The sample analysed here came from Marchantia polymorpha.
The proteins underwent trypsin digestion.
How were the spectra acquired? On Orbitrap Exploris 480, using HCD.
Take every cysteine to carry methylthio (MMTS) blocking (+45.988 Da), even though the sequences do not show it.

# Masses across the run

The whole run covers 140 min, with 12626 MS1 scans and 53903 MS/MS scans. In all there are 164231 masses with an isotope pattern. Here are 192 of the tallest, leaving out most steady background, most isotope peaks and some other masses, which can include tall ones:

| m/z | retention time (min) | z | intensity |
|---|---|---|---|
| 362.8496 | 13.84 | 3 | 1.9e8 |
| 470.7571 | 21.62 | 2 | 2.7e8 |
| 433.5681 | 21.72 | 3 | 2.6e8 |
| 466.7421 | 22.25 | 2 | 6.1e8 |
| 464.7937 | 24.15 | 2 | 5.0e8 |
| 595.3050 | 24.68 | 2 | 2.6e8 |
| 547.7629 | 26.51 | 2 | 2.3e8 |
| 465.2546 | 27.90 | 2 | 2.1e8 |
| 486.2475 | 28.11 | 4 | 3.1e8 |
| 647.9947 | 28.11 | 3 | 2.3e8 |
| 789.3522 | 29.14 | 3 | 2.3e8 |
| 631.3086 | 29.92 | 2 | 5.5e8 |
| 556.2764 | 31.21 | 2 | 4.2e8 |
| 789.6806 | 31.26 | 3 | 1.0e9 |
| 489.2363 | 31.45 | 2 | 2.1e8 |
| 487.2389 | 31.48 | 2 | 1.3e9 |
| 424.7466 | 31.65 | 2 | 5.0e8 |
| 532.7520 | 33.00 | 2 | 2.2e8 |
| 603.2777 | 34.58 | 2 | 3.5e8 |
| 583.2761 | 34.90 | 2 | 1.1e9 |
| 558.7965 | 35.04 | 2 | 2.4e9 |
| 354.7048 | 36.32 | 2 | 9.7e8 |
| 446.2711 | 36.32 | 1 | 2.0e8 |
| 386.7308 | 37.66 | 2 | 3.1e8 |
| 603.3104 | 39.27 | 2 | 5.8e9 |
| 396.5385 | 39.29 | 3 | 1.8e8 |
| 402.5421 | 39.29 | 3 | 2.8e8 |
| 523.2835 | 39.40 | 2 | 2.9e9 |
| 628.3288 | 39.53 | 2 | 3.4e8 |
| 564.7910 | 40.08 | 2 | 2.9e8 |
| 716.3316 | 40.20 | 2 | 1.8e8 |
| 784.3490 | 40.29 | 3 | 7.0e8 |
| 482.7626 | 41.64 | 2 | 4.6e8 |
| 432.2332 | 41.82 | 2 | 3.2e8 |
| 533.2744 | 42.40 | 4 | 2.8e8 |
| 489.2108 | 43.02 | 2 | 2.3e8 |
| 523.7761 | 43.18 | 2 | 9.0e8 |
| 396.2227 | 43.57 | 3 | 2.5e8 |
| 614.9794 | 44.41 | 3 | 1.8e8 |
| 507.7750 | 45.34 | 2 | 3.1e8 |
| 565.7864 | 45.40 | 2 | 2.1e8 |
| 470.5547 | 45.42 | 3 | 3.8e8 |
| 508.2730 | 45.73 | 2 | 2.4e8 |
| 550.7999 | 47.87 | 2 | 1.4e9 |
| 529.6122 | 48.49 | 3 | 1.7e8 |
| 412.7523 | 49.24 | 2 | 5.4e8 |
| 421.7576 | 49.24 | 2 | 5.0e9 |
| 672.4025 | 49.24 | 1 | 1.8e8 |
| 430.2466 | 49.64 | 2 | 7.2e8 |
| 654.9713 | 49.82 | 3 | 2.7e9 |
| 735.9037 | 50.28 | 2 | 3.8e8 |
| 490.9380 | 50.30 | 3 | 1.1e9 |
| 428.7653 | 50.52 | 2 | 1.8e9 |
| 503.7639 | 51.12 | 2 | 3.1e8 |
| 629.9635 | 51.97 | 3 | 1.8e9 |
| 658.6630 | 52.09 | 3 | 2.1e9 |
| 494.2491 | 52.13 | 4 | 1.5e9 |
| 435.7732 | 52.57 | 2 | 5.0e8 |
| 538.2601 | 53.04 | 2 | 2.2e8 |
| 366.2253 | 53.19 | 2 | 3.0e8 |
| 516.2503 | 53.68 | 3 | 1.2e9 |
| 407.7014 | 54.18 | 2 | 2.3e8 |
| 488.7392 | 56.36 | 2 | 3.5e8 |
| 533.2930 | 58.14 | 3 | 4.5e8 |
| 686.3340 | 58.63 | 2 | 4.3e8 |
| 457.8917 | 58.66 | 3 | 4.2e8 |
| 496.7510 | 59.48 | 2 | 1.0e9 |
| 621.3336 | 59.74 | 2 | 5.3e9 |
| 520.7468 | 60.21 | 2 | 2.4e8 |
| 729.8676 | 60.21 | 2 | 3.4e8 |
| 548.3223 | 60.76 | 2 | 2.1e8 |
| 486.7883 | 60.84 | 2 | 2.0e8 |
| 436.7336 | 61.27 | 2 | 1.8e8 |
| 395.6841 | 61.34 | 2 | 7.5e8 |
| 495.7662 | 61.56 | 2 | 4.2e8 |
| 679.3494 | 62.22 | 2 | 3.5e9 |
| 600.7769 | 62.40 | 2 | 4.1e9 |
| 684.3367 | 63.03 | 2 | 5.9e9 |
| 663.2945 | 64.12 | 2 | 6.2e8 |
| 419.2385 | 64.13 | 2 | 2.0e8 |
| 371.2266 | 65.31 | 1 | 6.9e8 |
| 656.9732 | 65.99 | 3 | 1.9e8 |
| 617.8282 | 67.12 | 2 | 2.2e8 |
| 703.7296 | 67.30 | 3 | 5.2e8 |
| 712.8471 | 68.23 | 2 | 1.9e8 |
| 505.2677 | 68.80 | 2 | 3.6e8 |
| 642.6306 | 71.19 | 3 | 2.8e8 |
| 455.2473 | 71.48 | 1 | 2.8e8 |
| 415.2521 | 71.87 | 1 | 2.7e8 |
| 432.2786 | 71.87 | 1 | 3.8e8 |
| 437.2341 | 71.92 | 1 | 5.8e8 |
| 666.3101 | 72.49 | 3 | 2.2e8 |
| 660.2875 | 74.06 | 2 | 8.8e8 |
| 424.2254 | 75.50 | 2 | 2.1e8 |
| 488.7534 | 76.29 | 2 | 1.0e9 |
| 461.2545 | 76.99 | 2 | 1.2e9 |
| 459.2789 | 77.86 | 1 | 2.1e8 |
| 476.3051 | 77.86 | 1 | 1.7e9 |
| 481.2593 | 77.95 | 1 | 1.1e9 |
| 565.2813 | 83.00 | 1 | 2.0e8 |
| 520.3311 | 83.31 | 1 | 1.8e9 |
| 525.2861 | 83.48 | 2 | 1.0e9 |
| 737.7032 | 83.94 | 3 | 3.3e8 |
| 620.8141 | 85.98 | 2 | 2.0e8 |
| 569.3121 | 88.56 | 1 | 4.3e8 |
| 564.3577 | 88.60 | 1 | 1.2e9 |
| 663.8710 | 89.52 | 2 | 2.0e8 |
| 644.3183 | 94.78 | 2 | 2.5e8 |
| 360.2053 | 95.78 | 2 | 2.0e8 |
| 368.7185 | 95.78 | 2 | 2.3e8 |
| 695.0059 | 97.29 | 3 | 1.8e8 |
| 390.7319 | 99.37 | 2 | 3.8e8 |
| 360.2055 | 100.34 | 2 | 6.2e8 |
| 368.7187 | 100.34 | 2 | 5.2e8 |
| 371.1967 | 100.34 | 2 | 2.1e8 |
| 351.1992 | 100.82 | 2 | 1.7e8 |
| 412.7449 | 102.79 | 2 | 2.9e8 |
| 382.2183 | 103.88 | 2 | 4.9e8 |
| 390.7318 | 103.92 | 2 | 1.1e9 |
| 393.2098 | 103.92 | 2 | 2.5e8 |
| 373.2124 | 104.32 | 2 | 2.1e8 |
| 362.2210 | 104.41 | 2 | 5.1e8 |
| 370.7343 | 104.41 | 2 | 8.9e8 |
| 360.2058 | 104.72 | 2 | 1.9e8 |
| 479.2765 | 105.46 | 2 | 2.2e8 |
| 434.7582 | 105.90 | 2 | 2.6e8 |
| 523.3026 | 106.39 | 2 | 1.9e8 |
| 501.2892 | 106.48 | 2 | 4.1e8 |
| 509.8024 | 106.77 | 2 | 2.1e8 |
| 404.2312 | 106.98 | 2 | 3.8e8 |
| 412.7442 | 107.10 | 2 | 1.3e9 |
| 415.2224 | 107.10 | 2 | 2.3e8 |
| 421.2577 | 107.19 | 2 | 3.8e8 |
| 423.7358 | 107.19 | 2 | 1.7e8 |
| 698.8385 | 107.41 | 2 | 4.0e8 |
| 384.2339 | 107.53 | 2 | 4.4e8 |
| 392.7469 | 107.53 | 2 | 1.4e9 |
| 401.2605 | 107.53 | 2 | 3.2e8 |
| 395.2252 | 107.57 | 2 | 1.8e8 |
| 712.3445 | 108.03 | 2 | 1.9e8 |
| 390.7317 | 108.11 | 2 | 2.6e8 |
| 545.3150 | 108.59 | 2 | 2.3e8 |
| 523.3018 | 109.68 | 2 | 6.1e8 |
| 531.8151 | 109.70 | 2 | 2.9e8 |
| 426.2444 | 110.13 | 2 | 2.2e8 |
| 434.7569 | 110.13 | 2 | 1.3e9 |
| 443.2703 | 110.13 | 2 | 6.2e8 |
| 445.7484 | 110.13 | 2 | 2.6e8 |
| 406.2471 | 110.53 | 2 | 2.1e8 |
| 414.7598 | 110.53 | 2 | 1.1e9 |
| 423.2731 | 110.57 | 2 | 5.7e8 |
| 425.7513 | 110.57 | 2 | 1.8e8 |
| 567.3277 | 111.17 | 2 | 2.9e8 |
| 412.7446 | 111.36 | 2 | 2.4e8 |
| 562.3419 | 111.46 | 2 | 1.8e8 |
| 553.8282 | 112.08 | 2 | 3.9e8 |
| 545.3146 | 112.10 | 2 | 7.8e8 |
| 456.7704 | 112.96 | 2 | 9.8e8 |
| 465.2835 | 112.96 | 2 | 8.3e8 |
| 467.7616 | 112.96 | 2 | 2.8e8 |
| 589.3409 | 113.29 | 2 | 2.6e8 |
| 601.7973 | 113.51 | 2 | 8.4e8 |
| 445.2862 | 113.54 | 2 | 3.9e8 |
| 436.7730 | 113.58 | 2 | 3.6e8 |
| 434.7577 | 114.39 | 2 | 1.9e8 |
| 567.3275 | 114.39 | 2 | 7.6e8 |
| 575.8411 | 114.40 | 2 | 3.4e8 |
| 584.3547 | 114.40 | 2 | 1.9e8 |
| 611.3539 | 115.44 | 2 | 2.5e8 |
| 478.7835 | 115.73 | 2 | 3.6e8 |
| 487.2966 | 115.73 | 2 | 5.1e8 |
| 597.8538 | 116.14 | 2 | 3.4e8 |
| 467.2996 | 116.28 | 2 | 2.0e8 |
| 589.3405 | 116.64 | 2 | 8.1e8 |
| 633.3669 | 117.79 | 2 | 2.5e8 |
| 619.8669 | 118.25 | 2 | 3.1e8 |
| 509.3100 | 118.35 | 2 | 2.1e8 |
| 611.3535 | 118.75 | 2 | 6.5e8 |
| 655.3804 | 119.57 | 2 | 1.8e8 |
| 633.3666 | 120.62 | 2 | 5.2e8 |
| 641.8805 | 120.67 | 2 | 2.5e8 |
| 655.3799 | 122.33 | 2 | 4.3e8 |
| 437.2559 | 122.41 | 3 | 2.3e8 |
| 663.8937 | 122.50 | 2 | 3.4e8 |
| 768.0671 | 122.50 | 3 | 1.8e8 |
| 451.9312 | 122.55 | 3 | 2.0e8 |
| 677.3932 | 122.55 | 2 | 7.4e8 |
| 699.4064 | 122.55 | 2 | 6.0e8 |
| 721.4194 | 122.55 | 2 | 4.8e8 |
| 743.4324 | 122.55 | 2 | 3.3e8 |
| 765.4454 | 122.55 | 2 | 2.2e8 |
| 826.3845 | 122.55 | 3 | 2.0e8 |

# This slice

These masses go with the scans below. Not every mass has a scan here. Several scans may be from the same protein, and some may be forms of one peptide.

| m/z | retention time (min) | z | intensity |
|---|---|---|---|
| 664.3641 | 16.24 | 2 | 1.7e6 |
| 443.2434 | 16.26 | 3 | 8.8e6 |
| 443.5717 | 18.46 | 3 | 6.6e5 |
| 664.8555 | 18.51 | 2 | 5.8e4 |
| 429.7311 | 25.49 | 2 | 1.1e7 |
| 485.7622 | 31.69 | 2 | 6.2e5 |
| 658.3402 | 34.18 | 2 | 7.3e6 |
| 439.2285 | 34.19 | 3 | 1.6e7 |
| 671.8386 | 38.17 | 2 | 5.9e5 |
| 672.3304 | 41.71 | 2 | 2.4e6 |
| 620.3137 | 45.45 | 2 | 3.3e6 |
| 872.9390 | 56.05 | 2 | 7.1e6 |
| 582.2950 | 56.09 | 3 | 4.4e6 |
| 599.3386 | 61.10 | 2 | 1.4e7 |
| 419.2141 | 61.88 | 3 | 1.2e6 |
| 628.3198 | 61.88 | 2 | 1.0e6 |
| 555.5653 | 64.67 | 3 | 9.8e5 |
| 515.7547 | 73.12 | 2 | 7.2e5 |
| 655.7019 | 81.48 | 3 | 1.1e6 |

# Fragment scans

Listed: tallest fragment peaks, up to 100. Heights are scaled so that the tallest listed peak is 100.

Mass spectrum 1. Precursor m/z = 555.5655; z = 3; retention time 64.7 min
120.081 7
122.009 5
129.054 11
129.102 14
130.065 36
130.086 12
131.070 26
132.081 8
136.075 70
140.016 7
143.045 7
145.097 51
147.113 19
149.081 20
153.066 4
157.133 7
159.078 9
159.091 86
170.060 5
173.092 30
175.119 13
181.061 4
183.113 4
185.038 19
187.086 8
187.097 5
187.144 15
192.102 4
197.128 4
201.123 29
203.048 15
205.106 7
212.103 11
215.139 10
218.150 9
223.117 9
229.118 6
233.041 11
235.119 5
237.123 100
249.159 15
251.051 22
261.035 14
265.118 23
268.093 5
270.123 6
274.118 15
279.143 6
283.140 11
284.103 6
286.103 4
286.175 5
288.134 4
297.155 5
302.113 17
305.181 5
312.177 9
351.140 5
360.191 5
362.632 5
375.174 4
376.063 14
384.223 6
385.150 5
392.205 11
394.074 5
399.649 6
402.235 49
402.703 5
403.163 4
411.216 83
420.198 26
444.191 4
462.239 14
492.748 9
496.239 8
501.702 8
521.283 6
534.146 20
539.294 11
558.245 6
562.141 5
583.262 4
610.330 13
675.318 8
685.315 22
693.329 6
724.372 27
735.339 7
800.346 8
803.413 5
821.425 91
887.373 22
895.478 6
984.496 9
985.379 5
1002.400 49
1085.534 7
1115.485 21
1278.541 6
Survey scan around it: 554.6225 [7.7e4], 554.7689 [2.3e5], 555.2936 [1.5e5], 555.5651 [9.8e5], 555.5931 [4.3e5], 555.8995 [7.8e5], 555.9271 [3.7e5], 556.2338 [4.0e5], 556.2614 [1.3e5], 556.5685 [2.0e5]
Annotation:
147.113: y1
218.150: y2
305.181: y3
402.235: y4
539.294: y5
610.330: y6
724.372: y7
821.425: y8
411.216: y8²⁺
984.496: y9
492.748: y9²⁺
1085.534: y10
394.074: b3
129.102: y1-H2O
130.086: y1-NH3
201.123: y2-NH3
384.223: y4-H2O
521.283: y5-H2O
297.155: y6-NH3²⁺
803.413: y8-H2O
402.703: y8-NH3²⁺
685.315: y12-NH3²⁺
261.035: b2-H2O
376.063: b3-H2O
562.141: b4-H2O
251.051: a2
159.078: int(SA)
212.103: int(PN)
235.119: int(HP)
237.123: int(TY-CO)
265.118: int(TY)
270.123: int(WT-H2O)
274.118: int(DW-CO)
283.140: int(PNA)
288.134: int(WT)
302.113: int(DW)
385.150: int(DWT-H2O)
403.163: int(DWT)
420.198: int(PNAH)
136.075: imm. Y
159.091: imm. W
Match: ECDWTYPNAHPSAK (very strong, 99%)
From: C2H2-type domain-containing protein (AXG93_93s1050, A0A176WS62)

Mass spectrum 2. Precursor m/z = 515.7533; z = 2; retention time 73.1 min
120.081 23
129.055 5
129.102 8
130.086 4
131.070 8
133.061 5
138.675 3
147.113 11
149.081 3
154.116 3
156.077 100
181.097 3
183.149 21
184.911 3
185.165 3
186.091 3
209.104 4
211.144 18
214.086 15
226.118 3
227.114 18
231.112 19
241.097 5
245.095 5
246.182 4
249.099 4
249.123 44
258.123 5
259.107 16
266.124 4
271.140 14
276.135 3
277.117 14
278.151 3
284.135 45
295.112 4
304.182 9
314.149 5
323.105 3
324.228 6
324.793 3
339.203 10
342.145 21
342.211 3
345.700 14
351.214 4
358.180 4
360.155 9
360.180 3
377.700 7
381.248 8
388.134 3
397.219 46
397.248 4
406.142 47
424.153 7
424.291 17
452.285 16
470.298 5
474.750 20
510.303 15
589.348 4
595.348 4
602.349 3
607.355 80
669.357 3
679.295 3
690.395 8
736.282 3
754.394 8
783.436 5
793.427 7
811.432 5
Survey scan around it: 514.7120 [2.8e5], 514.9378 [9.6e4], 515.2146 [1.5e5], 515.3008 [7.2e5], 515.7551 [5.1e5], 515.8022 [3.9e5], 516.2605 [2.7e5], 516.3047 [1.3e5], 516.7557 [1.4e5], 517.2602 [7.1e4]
Annotation:
156.077: y1
227.114: y2
284.135: y3
397.219: y4
510.303: y5
607.355: y6
304.182: y6²⁺
754.394: y7
377.700: y7²⁺
277.117: b2
424.153: b3
209.104: y2-H2O
266.124: y3-H2O
690.395: y7-CH4SO
345.700: y7-CH4SO²⁺
259.107: b2-H2O
360.155: b3-CH4SO
406.142: b3-H2O
811.432: b8-CH4SO
249.123: a2
183.149: int(PL-CO)
211.144: int(PL)
245.095: int(M[Oxidation]P)
295.112: int(FM[Oxidation])
324.228: int(PLL)
358.180: int(M[Oxidation]PL)
381.248: int(PLLG)
452.285: int(PLLGA)
120.081: imm. F
Match: EFM[Oxidation]PLLGAH (very strong, 99%)
From: C2H2-type domain-containing protein (AXG93_93s1050, A0A176WS62)

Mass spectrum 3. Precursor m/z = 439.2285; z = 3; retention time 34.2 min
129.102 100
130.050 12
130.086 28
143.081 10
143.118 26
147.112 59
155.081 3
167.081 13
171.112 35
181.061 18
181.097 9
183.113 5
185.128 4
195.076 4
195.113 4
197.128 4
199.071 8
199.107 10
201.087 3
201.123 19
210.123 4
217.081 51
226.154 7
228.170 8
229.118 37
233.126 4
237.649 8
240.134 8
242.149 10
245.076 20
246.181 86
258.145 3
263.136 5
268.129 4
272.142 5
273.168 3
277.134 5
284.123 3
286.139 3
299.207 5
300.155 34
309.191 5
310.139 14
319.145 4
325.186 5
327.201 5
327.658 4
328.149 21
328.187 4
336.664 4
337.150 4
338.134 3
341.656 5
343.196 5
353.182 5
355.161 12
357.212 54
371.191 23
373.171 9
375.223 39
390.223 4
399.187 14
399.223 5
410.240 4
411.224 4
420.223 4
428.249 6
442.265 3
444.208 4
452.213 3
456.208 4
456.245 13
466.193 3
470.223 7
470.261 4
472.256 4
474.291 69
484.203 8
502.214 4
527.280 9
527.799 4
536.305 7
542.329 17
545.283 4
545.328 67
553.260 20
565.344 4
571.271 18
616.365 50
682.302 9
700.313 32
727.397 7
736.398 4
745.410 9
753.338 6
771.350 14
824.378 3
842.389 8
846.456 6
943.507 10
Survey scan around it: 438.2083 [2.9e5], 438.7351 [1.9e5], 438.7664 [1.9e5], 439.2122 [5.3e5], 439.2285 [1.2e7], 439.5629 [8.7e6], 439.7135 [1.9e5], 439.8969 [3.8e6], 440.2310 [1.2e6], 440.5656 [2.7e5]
Annotation:
147.112: y1
246.181: y2
375.223: y3
474.291: y4
237.649: y4²⁺
545.328: y5
273.168: y5²⁺
616.365: y6
745.410: y7
846.456: y8
943.507: y9
472.256: y9²⁺
536.305: y10²⁺
245.076: b2
373.171: b3
470.223: b4
571.271: b5
286.139: b5²⁺
700.313: b6
771.350: b7
842.389: b8
129.102: y1-H2O
130.086: y1-NH3
228.170: y2-H2O
357.212: y3-H2O
727.397: y7-H2O
355.161: b3-H2O
452.213: b4-H2O
553.260: b5-H2O
277.134: b5-H2O²⁺
682.302: b6-H2O
341.656: b6-H2O²⁺
753.338: b7-H2O
824.378: b8-H2O
217.081: a2
143.081: int(AA)
143.118: int(AV-CO)
171.112: int(AV)
181.097: int(PT-H2O)
199.107: int(PT)
201.087: int(EA)
201.123: int(VE-CO)
226.154: int(KP)
229.118: int(VE)
240.134: int(EK-H2O)
242.149: int(AAV)
258.145: int(EK)
300.155: int(AVE)
309.191: int(KPT-H2O)
310.139: int(PTE-H2O)
327.201: int(KPT)
328.149: int(PTE)
328.187: int(VEV)
371.191: int(EAAV)
399.187: int(PTEA)
399.223: int(AVEV)
456.245: int(EKPT)
Match: DEKPTEAAVEVK (very strong, 99%)
From: C2H2-type domain-containing protein (AXG93_93s1050, A0A176WS62)

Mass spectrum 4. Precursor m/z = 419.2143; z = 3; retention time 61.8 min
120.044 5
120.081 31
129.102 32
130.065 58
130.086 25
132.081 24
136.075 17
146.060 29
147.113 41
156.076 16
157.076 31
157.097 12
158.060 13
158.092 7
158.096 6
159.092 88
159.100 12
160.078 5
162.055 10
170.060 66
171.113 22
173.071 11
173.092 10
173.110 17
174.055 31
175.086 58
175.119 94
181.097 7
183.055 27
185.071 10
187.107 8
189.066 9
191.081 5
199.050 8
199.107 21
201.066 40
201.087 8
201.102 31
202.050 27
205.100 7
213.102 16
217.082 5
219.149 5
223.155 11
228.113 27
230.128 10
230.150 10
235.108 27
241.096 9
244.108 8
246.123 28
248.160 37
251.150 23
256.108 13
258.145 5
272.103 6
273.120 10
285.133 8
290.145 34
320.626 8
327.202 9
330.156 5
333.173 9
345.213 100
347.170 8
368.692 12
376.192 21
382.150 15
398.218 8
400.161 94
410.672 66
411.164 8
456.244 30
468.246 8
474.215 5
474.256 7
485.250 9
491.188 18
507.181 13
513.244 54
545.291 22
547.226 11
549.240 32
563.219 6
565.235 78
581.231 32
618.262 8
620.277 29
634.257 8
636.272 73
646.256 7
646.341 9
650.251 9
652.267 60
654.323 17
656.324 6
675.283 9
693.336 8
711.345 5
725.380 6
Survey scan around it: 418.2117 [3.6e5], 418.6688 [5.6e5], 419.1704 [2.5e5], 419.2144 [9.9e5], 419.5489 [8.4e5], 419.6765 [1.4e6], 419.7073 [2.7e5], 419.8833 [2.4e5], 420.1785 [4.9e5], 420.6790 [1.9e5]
Annotation:
147.113: y1
248.160: y2
345.213: y3
173.110: y3²⁺
474.256: y4
545.291: y5
646.341: y6
400.161: b3
513.244: b4
711.345: b6
129.102: y1-H2O
130.086: y1-NH3
230.150: y2-H2O
327.202: y3-H2O
456.244: y4-H2O
725.380: y7-H2O
382.150: b3-H2O
693.336: b6-H2O
347.170: b6-H2O²⁺
235.108: a2
485.250: a4
398.218: int(FHL)
120.081: imm. F
Match: DFHLPTAEPTK (very strong, 99%)
From: C2H2-type domain-containing protein (AXG93_93s1050, A0A176WS62)

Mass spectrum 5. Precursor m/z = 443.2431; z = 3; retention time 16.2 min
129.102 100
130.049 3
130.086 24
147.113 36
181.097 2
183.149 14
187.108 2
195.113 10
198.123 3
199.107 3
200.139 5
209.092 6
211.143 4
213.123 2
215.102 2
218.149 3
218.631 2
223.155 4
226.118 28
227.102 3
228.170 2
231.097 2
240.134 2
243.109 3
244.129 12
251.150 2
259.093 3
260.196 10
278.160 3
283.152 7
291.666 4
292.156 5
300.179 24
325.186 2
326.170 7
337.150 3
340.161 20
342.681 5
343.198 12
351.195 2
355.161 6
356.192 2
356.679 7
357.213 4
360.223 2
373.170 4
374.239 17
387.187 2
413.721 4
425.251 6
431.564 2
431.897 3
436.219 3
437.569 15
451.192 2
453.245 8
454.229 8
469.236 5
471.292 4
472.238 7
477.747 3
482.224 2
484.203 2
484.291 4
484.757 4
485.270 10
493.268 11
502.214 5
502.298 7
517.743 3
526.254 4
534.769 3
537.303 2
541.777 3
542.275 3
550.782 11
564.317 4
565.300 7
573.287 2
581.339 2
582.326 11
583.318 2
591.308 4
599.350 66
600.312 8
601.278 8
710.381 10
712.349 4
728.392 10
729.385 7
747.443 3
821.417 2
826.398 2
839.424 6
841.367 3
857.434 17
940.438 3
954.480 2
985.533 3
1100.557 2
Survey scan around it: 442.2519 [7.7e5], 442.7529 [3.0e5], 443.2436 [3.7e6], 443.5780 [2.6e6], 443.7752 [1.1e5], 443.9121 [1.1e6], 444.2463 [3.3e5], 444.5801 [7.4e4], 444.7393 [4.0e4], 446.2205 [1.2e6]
Annotation:
147.113: y1
260.196: y2
374.239: y3
502.298: y4
599.350: y5
300.179: y5²⁺
728.392: y6
857.434: y7
985.533: y8
493.268: y8²⁺
1100.557: y9
550.782: y9²⁺
600.312: y10²⁺
228.170: b2
343.198: b3
471.292: b4
413.721: b7²⁺
954.480: b8
477.747: b8²⁺
534.769: b9²⁺
591.308: b10²⁺
129.102: y1-H2O
130.086: y1-NH3
357.213: y3-NH3
484.291: y4-H2O
485.270: y4-NH3
710.381: y6-H2O
839.424: y7-H2O
484.757: y8-NH3²⁺
541.777: y9-H2O²⁺
211.143: b2-NH3
325.186: b3-H2O
326.170: b3-NH3
582.326: b5-H2O
291.666: b5-H2O²⁺
292.156: b5-NH3²⁺
712.349: b6-NH3
356.679: b6-NH3²⁺
469.236: b8-NH3²⁺
526.254: b9-NH3²⁺
437.569: precursor-NH3³⁺
187.108: int(VD-CO)
198.123: int(PQ-CO)
199.107: int(EP-CO)
209.092: int(EP-H2O)
215.102: int(VD)
226.118: int(PQ)
227.102: int(EP)
231.097: int(EE-CO)
243.109: int(QN)
244.129: int(DK)
259.093: int(EE)
337.150: int(EPQ-H2O)
340.161: int(PQN)
355.161: int(EPQ)
356.192: int(QNL)
373.170: int(DKE)
387.187: int(KEE)
453.245: int(PQNL)
472.238: int(VDKE)
484.203: int(EEPQ)
502.214: int(DKEE)
542.275: y9-H2O²⁺ M+1
Match: KVDKEEPQNLK (very strong, 99%)
From: C2H2-type domain-containing protein (AXG93_93s1050, A0A176WS62)

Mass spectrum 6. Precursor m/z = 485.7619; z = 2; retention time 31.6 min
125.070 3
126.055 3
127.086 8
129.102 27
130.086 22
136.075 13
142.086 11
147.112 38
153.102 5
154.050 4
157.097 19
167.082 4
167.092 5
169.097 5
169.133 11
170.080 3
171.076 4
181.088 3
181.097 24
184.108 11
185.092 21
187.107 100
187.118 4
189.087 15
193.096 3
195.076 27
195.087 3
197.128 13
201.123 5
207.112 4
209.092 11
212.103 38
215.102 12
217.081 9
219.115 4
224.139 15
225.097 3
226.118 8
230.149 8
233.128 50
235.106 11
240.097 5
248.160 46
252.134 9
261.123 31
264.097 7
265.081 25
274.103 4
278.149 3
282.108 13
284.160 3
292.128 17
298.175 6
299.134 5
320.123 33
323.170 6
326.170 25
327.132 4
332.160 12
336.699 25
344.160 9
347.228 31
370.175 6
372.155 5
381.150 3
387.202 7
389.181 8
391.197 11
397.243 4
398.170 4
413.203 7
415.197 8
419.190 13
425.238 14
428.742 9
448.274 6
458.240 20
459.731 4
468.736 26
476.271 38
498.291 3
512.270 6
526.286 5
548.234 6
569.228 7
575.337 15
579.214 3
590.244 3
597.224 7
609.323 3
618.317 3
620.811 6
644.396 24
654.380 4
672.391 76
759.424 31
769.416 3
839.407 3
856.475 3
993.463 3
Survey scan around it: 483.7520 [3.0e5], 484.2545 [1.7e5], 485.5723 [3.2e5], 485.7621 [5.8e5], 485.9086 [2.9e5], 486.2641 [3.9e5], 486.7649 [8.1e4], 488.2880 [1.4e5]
Annotation:
147.112: y1
248.160: y2
347.228: y3
476.271: y4
575.337: y5
672.391: y6
336.699: y6²⁺
759.424: y7
856.475: y8
428.742: y8²⁺
212.103: b2
299.134: b3
129.102: y1-H2O
130.086: y1-NH3
230.149: y2-H2O
654.380: y6-H2O
195.076: b2-NH3
282.108: b3-NH3
184.108: a2
284.160: int(SPV)
326.170: int(PVE)
413.203: int(SPVE)
425.238: int(PVEV)
526.286: int(PVEVT)
609.323: int(PSPVEV)
Match: NPSPVEVTK (very strong, 99%)
From: C2H2-type domain-containing protein (AXG93_93s1050, A0A176WS62)

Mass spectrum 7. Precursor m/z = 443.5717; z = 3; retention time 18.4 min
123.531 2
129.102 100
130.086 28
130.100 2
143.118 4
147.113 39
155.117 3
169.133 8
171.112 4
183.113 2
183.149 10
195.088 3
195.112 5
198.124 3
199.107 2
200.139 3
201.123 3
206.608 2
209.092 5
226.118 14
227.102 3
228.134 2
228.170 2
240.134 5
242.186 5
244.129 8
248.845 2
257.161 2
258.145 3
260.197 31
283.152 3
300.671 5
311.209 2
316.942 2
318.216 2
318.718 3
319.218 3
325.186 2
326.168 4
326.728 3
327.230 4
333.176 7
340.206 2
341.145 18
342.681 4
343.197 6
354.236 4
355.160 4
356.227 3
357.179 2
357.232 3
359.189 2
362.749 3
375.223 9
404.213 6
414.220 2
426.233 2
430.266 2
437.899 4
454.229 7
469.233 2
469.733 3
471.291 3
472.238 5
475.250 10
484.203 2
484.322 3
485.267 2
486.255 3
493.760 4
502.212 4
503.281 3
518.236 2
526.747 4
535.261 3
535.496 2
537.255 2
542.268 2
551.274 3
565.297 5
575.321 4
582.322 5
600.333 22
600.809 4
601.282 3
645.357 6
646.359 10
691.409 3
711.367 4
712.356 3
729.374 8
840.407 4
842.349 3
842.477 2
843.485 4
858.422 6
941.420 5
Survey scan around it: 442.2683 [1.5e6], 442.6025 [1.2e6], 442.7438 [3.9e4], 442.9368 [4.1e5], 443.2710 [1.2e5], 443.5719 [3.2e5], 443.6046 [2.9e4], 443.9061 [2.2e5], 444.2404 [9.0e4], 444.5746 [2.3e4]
Against scan 5, the neutral mass is about 0.99 Da heavier. Shared peaks include that scan's b2, b3, b4, y1 and y2. Shifted by that mass, divided by the ion's charge: scan 5's b9²⁺ to 535.261, y3 to 375.223, y4 to 503.281, y7 to 858.422, y8²⁺ to 493.760.
Annotation:
147.113: y1
260.197: y2
375.223: y3
503.281: y4
858.422: y7
493.760: y8²⁺
551.274: y9²⁺
600.809: y10²⁺
228.170: b2
343.197: b3
471.291: b4
600.333: b5
300.671: b5²⁺
729.374: b6
535.261: b9²⁺
129.102: y1-H2O
130.086: y1-NH3
242.186: y2-H2O
486.255: y4-NH3
840.407: y7-H2O
542.268: y9-H2O²⁺
325.186: b3-H2O
326.168: b3-NH3
582.322: b5-H2O
711.367: b6-H2O
712.356: b6-NH3
469.233: b8-NH3²⁺
526.747: b9-NH3²⁺
437.899: precursor-NH3³⁺
341.145: int(PQN[Deamidated])
355.160: int(EPQ)
357.179: int(QN[Deamidated]L)
454.229: int(PQN[Deamidated]L)
472.238: int(VDKE)
484.203: int(EEPQ)
502.212: int(DKEE)
Match: KVDKEEPQN[Deamidated]LK (very strong, 99%)
From: C2H2-type domain-containing protein (AXG93_93s1050, A0A176WS62)

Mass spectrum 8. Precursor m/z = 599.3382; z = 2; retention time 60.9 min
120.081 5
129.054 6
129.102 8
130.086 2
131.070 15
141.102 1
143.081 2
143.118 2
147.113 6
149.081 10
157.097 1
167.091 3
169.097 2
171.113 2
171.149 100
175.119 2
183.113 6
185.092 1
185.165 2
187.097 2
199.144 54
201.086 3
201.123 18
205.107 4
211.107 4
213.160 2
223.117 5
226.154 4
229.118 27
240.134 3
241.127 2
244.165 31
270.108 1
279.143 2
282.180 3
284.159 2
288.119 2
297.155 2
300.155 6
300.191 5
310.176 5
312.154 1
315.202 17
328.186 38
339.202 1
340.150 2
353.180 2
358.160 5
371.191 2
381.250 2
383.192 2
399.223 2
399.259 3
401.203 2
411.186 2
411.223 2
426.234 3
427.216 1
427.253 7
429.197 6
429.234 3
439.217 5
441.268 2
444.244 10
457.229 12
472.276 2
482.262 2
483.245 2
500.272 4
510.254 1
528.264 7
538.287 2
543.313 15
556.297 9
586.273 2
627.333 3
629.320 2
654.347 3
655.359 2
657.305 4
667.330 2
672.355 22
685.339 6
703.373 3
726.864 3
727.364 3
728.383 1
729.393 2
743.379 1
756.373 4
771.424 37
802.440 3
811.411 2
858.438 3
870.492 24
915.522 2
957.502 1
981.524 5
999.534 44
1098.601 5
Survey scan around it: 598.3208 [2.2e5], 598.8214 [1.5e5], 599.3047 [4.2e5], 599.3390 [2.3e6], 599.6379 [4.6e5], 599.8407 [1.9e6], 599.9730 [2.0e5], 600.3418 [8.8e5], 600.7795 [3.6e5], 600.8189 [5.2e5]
Annotation:
147.113: y1
244.165: y2
315.202: y3
444.244: y4
543.313: y5
672.355: y6
771.424: y7
870.492: y8
999.534: y9
500.272: y9²⁺
1098.601: y10
199.144: b2
328.186: b3
427.253: b4
655.359: b6
129.102: y1-H2O
130.086: y1-NH3
226.154: y2-H2O
426.234: y4-H2O
427.216: y4-NH3
654.347: y6-H2O
981.524: y9-H2O
310.176: b3-H2O
171.149: a2
300.191: a3
399.259: a4
141.102: int(AP-CO)
169.097: int(AP)
201.086: int(EA)
201.123: int(VE-CO)
211.107: int(VE-H2O)
229.118: int(VE)
300.155: int(VEA)
340.150: int(EVE-H2O)
358.160: int(EVE)
429.197: int(EVEA)
457.229: int(EVVE)
Match: VVEVVEVEAPK (very strong, 99%)
From: C2H2-type domain-containing protein (AXG93_93s1050, A0A176WS62)

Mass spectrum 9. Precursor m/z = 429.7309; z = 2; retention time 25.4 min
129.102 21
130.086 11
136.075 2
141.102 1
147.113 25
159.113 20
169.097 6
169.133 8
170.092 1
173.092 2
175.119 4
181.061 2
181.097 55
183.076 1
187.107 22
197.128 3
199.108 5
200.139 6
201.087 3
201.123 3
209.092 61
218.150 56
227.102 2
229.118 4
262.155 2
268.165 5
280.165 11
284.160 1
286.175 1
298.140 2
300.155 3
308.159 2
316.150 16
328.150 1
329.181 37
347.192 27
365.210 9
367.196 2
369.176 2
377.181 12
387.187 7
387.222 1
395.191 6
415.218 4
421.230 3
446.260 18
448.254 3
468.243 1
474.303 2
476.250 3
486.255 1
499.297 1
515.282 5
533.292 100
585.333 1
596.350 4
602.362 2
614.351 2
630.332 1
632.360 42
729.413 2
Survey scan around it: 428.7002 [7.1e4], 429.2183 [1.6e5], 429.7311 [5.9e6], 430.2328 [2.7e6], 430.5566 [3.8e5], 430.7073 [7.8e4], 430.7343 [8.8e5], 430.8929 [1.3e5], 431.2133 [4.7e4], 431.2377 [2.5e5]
Annotation:
147.113: y1
218.150: y2
347.192: y3
446.260: y4
533.292: y5
632.360: y6
729.413: y7
365.210: y7²⁺
227.102: b2
129.102: y1-H2O
130.086: y1-NH3
200.139: y2-H2O
201.123: y2-NH3
329.181: y3-H2O
515.282: y5-H2O
614.351: y6-H2O
209.092: b2-H2O
308.159: b3-H2O
395.191: b4-H2O
199.108: a2
159.113: int(VS-CO)
169.097: int(VS-H2O)
169.133: int(PV-CO)
173.092: int(EA-CO)
183.076: int(EA-H2O)
187.107: int(VS)
197.128: int(PV)
201.087: int(EA)
229.118: int(VE)
268.165: int(VSV-H2O)
284.160: int(PVS)
286.175: int(VSV)
298.140: int(SVE-H2O)
300.155: int(VEA)
316.150: int(SVE)
387.187: int(SVEA)
415.218: int(VSVE)
Match: EPVSVEAK (very strong, 99%)
From: C2H2-type domain-containing protein (AXG93_93s1050, A0A176WS62)

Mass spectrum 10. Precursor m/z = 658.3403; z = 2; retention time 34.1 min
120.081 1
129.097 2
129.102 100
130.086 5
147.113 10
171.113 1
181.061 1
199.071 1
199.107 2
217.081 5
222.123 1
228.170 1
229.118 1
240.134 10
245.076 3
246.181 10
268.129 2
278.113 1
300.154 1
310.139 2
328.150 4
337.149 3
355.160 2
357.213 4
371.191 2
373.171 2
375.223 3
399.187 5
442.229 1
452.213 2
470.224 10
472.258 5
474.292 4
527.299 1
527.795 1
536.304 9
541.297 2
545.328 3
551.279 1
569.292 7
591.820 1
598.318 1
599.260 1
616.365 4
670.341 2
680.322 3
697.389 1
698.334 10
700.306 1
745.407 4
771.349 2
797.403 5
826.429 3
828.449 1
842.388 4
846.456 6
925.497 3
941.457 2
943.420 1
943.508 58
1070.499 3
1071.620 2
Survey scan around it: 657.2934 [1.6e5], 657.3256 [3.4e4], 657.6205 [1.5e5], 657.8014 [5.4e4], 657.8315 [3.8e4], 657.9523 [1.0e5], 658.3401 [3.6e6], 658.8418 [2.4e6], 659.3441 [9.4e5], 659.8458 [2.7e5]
The same neutral mass as scan 3, in a different charge state and at about the same time. Shared peaks include scan 3's y4, y5, y6, y7, y8, y9, y9²⁺ and y10²⁺.
Annotation:
147.113: y1
246.181: y2
375.223: y3
474.292: y4
545.328: y5
616.365: y6
745.407: y7
846.456: y8
943.508: y9
472.258: y9²⁺
536.304: y10²⁺
245.076: b2
373.171: b3
470.224: b4
771.349: b7
842.388: b8
941.457: b9
1070.499: b10
129.102: y1-H2O
130.086: y1-NH3
228.170: y2-H2O
357.213: y3-H2O
828.449: y8-H2O
925.497: y9-H2O
527.299: y10-H2O²⁺
527.795: y10-NH3²⁺
591.820: y11-H2O²⁺
355.160: b3-H2O
452.213: b4-H2O
217.081: a2
442.229: a4
171.113: int(AV)
199.107: int(PT)
229.118: int(VE)
300.154: int(AVE)
310.139: int(PTE-H2O)
328.150: int(PTE)
371.191: int(EAAV)
399.187: int(PTEA)
569.292: int(PTEAAV)
Match: DEKPTEAAVEVK (very strong, 99%)
From: C2H2-type domain-containing protein (AXG93_93s1050, A0A176WS62)

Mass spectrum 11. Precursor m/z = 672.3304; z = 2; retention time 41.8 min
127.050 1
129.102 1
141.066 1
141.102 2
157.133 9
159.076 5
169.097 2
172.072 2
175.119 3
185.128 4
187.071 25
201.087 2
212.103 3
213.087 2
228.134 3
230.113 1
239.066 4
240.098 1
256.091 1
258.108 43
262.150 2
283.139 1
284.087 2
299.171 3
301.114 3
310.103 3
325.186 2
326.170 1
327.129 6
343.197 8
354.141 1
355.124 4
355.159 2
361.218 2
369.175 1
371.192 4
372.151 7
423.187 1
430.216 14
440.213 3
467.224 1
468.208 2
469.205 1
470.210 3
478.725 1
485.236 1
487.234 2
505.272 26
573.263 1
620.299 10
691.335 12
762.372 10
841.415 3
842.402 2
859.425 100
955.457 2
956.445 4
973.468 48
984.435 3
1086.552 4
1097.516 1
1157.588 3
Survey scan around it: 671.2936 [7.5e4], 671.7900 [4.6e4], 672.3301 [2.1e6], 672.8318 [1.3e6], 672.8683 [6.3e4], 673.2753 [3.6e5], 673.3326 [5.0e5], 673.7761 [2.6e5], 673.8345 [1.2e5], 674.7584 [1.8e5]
Annotation:
175.119: y1
262.150: y2
361.218: y3
505.272: y5
620.299: y6
691.335: y7
762.372: y8
859.425: y9
430.216: y9²⁺
973.468: y10
487.234: y10²⁺
1086.552: y11
1157.588: y12
187.071: b2
258.108: b3
371.192: b4
485.236: b5
841.415: y9-H2O
842.402: y9-NH3
955.457: y10-H2O
956.445: y10-NH3
478.725: y10-NH3²⁺
240.098: b3-H2O
467.224: b5-H2O
468.208: b5-NH3
159.076: a2
230.113: a3
343.197: a4
141.102: int(PA-CO)
157.133: int(AI-CO)
169.097: int(PA)
185.128: int(AI)
201.087: int(EA)
212.103: int(NP)
228.134: int(IN)
283.139: int(NPA)
299.171: int(AIN)
325.186: int(INP)
355.159: int(PAAN[Deamidated])
Match: GEAINPAAN[Deamidated]GSVSR (very strong, 99%)
From: C2H2-type domain-containing protein (AXG93_93s1050, A0A176WS62)

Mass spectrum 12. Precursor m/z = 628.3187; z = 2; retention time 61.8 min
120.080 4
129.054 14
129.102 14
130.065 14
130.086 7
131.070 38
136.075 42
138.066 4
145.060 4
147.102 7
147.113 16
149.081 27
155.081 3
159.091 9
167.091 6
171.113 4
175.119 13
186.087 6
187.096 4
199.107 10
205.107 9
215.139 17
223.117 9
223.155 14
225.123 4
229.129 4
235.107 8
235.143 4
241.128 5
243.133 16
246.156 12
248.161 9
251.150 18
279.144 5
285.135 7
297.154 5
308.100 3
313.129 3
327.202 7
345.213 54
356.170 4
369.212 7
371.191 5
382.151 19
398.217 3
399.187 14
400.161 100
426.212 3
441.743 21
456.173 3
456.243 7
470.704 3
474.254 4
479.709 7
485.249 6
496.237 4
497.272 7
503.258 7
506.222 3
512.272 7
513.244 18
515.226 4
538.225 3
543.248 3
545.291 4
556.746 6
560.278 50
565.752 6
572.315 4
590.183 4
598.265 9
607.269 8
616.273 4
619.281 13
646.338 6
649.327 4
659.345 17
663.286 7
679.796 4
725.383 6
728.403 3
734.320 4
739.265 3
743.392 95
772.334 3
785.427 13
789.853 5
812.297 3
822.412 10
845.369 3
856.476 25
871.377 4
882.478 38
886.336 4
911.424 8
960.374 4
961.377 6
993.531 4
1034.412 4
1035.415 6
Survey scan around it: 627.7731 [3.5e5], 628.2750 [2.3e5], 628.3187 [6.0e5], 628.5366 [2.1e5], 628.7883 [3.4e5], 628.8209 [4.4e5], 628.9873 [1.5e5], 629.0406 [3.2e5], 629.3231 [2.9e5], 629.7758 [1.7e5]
The same neutral mass as scan 4, at another charge and at about the same time. The peaks in common include scan 4's b3, b4, y1, y2, y3, y4, y5 and y6.
Annotation:
147.113: y1
248.161: y2
345.213: y3
474.254: y4
545.291: y5
646.338: y6
743.392: y7
856.476: y8
993.531: y9
497.272: y9²⁺
400.161: b3
513.244: b4
911.424: b8
129.102: y1-H2O
130.086: y1-NH3
327.202: y3-H2O
456.243: y4-H2O
725.383: y7-H2O
382.151: b3-H2O
235.107: a2
485.249: a4
398.217: int(FHL)
399.187: int(PTAE)
496.237: int(PTAEP)
120.080: imm. F
Match: DFHLPTAEPTK (very strong, 99%)
From: C2H2-type domain-containing protein (AXG93_93s1050, A0A176WS62)

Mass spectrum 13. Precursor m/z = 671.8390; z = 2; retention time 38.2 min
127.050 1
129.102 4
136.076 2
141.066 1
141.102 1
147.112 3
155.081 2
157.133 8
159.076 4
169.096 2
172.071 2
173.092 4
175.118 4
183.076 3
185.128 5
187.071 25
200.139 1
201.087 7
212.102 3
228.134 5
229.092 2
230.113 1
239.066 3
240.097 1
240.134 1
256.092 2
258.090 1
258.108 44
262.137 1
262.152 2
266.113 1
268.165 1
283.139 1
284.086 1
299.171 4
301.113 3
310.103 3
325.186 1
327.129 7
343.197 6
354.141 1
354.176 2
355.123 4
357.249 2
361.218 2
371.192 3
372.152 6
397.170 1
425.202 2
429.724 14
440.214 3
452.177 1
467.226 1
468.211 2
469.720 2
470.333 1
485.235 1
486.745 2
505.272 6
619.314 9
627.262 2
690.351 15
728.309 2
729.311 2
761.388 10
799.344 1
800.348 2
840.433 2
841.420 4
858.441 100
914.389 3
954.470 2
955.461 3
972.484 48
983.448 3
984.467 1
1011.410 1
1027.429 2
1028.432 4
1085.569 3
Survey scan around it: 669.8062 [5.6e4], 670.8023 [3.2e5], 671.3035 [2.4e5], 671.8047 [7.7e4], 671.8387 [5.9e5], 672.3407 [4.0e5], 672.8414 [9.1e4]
Relative to scan 11, the neutral mass is about 0.98 Da lighter. The peaks in common include that scan's b2, b3, b4, b5, y1, y2, y3 and y5. Moved by the same mass, divided by the ion's charge: scan 11's y6 to 619.314, y7 to 690.351, y8 to 761.388, y9 to 858.441, y9²⁺ to 429.724.
Annotation:
175.118: y1
262.152: y2
361.218: y3
505.272: y5
619.314: y6
690.351: y7
761.388: y8
858.441: y9
429.724: y9²⁺
972.484: y10
486.745: y10²⁺
1085.569: y11
187.071: b2
258.108: b3
371.192: b4
485.235: b5
840.433: y9-H2O
841.420: y9-NH3
954.470: y10-H2O
955.461: y10-NH3
240.097: b3-H2O
467.226: b5-H2O
468.211: b5-NH3
159.076: a2
230.113: a3
343.197: a4
141.102: int(PA-CO)
157.133: int(AI-CO)
169.096: int(PA)
172.071: int(NG)
173.092: int(EA-CO)
183.076: int(EA-H2O)
185.128: int(AI)
200.139: int(IN-CO)
201.087: int(EA)
212.102: int(NP)
228.134: int(IN)
240.134: int(PAA)
283.139: int(NPA)
299.171: int(AIN)
325.186: int(INP)
354.176: int(NPAA)
Match: GEAINPAANGSVSR (very strong, 99%)
From: C2H2-type domain-containing protein (AXG93_93s1050, A0A176WS62)

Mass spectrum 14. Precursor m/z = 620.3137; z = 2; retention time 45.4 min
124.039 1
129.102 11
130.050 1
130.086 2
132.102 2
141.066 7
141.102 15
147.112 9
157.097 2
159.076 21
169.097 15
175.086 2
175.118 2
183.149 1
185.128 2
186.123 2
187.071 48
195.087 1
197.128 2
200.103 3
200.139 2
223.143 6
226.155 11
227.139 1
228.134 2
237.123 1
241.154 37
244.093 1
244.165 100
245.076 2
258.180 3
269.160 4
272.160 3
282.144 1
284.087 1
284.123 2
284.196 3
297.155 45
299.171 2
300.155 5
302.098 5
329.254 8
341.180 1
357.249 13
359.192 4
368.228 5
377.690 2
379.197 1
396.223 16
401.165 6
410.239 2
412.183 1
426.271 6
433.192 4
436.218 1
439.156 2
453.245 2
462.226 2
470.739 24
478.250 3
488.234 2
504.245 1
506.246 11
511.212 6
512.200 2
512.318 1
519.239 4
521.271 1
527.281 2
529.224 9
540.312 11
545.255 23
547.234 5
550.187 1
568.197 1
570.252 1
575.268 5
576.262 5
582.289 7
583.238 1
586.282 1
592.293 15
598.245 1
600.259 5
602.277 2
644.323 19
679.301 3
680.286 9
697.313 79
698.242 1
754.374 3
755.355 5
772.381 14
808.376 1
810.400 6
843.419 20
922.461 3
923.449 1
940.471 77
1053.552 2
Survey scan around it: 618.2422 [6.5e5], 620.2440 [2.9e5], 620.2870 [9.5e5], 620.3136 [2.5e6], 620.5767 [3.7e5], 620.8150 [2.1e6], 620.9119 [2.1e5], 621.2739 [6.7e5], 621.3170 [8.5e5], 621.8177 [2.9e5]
Annotation:
147.112: y1
244.165: y2
359.192: y3
488.234: y4
545.255: y5
644.323: y6
772.381: y7
843.419: y8
940.471: y9
470.739: y9²⁺
1053.552: y10
527.281: y10²⁺
187.071: b2
300.155: b3
129.102: y1-H2O
130.086: y1-NH3
226.155: y2-H2O
227.139: y2-NH3
341.180: y3-H2O
754.374: y7-H2O
755.355: y7-NH3
377.690: y7-H2O²⁺
922.461: y9-H2O
923.449: y9-NH3
462.226: y9-NH3²⁺
282.144: b3-H2O
379.197: b4-H2O
159.076: a2
272.160: a3
141.102: int(PA-CO)
157.097: int(VG)
169.097: int(PA)
200.103: int(AQ)
200.139: int(QV-CO)
228.134: int(QV)
245.076: int(ED)
284.087: int(GED-H2O)
297.155: int(PAQ)
299.171: int(AQV)
302.098: int(GED)
396.223: int(PAQV)
401.165: int(VGED)
410.239: int(IPAQ)
453.245: int(PAQVG)
582.289: int(PAQVGE)
Match: GEIPAQVGEDPK (very strong, 99%)
From: C2H2-type domain-containing protein (AXG93_93s1050, A0A176WS62)

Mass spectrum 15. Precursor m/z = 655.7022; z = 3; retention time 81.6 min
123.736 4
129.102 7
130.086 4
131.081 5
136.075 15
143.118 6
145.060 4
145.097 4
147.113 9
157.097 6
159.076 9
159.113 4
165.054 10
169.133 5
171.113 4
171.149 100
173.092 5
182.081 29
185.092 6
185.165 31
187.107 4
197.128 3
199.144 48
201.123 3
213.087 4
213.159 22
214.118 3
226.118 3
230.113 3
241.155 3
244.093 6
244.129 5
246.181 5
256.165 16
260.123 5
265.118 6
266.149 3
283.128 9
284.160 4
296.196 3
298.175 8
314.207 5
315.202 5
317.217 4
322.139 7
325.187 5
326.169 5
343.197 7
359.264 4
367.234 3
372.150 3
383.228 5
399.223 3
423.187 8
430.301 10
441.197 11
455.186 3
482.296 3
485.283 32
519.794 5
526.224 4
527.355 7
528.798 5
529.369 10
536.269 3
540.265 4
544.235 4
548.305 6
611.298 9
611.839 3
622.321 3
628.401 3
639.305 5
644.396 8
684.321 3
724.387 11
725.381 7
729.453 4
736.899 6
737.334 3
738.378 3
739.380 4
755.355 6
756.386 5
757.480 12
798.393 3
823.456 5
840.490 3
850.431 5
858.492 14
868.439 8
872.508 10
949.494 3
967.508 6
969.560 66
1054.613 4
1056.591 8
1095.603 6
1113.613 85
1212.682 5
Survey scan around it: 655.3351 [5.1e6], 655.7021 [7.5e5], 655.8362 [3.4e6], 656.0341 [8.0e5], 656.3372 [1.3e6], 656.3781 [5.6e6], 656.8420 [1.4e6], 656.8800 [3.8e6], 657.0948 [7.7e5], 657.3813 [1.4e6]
Annotation:
147.113: y1
317.217: y3
159.113: y3²⁺
430.301: y4
527.355: y5
628.401: y6
729.453: y7
858.492: y8
1054.613: y10
187.107: b2
284.160: b3
129.102: y1-H2O
130.086: y1-NH3
201.123: y2-NH3
266.149: b3-H2O
256.165: a3
Match: VSPSVVVENPVETTPIVAK (strong, 90%)
From: C2H2-type domain-containing protein (AXG93_93s1050, A0A176WS62)
Another precursor seems to contribute: VVGSPDLDVALVK [z=2] - b2 199.144, y2 246.181, b4 343.197, y3 359.264, y5 529.369, y6 644.396, y7 757.480, y8 872.508, y9 969.560, y10 1056.591, y11 1113.613, y12 1212.682

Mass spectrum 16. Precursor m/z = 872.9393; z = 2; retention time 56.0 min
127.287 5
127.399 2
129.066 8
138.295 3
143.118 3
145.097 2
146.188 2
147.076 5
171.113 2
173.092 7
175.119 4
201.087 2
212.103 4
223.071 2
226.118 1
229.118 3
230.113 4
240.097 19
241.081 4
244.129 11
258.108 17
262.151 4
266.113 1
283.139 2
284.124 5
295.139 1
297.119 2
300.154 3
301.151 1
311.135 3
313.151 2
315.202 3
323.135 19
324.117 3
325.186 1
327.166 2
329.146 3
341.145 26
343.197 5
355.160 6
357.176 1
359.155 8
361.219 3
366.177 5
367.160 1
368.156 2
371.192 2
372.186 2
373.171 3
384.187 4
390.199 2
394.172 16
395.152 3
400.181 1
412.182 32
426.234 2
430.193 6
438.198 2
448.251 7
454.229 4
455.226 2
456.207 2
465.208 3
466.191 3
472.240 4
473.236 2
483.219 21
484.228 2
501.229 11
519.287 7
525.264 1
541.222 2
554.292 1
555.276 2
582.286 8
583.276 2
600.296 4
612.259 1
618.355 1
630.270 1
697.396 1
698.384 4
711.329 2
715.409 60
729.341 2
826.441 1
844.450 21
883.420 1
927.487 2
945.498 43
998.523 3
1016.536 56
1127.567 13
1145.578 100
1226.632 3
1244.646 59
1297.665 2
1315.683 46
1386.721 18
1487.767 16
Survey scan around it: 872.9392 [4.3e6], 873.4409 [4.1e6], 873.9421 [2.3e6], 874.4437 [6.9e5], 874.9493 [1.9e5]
Annotation:
175.119: y1
262.151: y2
361.219: y3
448.251: y4
519.287: y5
618.355: y6
715.409: y7
844.450: y8
945.498: y9
1016.536: y10
1145.578: y11
1244.646: y12
1315.683: y13
1386.721: y14
1487.767: y15
258.108: b2
359.155: b3
430.193: b4
501.229: b5
600.296: b6
729.341: b7
697.396: y7-H2O
698.384: y7-NH3
826.441: y8-H2O
927.487: y9-H2O
998.523: y10-H2O
1127.567: y11-H2O
1226.632: y12-H2O
1297.665: y13-H2O
240.097: b2-H2O
241.081: b2-NH3
341.145: b3-H2O
412.182: b4-H2O
483.219: b5-H2O
582.286: b6-H2O
583.276: b6-NH3
711.329: b7-H2O
883.420: b9-H2O
230.113: a2
473.236: a5
143.118: int(AV-CO)
145.097: int(TA-CO)
171.113: int(AV)
173.092: int(TA)
201.087: int(EA)
226.118: int(TAA-H2O)
229.118: int(VE)
244.129: int(TAA)
283.139: int(QTA-H2O)
300.154: int(AVE)
301.151: int(QTA)
343.197: int(TAAV)
371.192: int(AAVE)
372.186: int(QTAA)
Match: EQTAAVEATEPVASVSR (very strong, 99%)
From: C2H2-type domain-containing protein (AXG93_93s1050, A0A176WS62)

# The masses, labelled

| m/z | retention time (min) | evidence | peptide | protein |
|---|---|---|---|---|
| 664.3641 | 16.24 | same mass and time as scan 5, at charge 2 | KVDKEEPQNLK | C2H2-type domain-containing protein (A0A176WS62) |
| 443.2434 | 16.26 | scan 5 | KVDKEEPQNLK | C2H2-type domain-containing protein (A0A176WS62) |
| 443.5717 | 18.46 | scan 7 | KVDKEEPQN[Deamidated]LK | C2H2-type domain-containing protein (A0A176WS62) |
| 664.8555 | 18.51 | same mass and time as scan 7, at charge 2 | KVDKEEPQN[Deamidated]LK | C2H2-type domain-containing protein (A0A176WS62) |
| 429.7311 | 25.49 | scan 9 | EPVSVEAK | C2H2-type domain-containing protein (A0A176WS62) |
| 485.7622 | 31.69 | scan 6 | NPSPVEVTK | C2H2-type domain-containing protein (A0A176WS62) |
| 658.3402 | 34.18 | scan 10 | DEKPTEAAVEVK | C2H2-type domain-containing protein (A0A176WS62) |
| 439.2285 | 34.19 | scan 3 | DEKPTEAAVEVK | C2H2-type domain-containing protein (A0A176WS62) |
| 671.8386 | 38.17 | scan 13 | GEAINPAANGSVSR | C2H2-type domain-containing protein (A0A176WS62) |
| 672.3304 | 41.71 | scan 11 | GEAINPAAN[Deamidated]GSVSR | C2H2-type domain-containing protein (A0A176WS62) |
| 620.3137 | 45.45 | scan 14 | GEIPAQVGEDPK | C2H2-type domain-containing protein (A0A176WS62) |
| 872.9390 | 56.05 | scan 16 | EQTAAVEATEPVASVSR | C2H2-type domain-containing protein (A0A176WS62) |
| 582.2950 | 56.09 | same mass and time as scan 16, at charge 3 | EQTAAVEATEPVASVSR | C2H2-type domain-containing protein (A0A176WS62) |
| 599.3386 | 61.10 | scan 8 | VVEVVEVEAPK | C2H2-type domain-containing protein (A0A176WS62) |
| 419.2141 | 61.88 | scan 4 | DFHLPTAEPTK | C2H2-type domain-containing protein (A0A176WS62) |
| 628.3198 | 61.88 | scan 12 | DFHLPTAEPTK | C2H2-type domain-containing protein (A0A176WS62) |
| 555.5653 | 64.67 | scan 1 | ECDWTYPNAHPSAK | C2H2-type domain-containing protein (A0A176WS62) |
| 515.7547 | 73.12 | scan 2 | EFM[Oxidation]PLLGAH | C2H2-type domain-containing protein (A0A176WS62) |
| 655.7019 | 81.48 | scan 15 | VSPSVVVENPVETTPIVAK | C2H2-type domain-containing protein (A0A176WS62) |

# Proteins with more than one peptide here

- Scans 1, 2, 3, 4, 5, 6, 7, 8, 9, 10, 11, 12, 13, 14, 15 and 16: 12 peptides of C2H2-type domain-containing protein (AXG93_93s1050, A0A176WS62). These scans cover residues 673-686, 696-703, 735-746, 763-773, 845-853, 881-892, 902-920, 985-998, 1042-1069, 1200-1208 and 1213-1223 of its 1338 residues.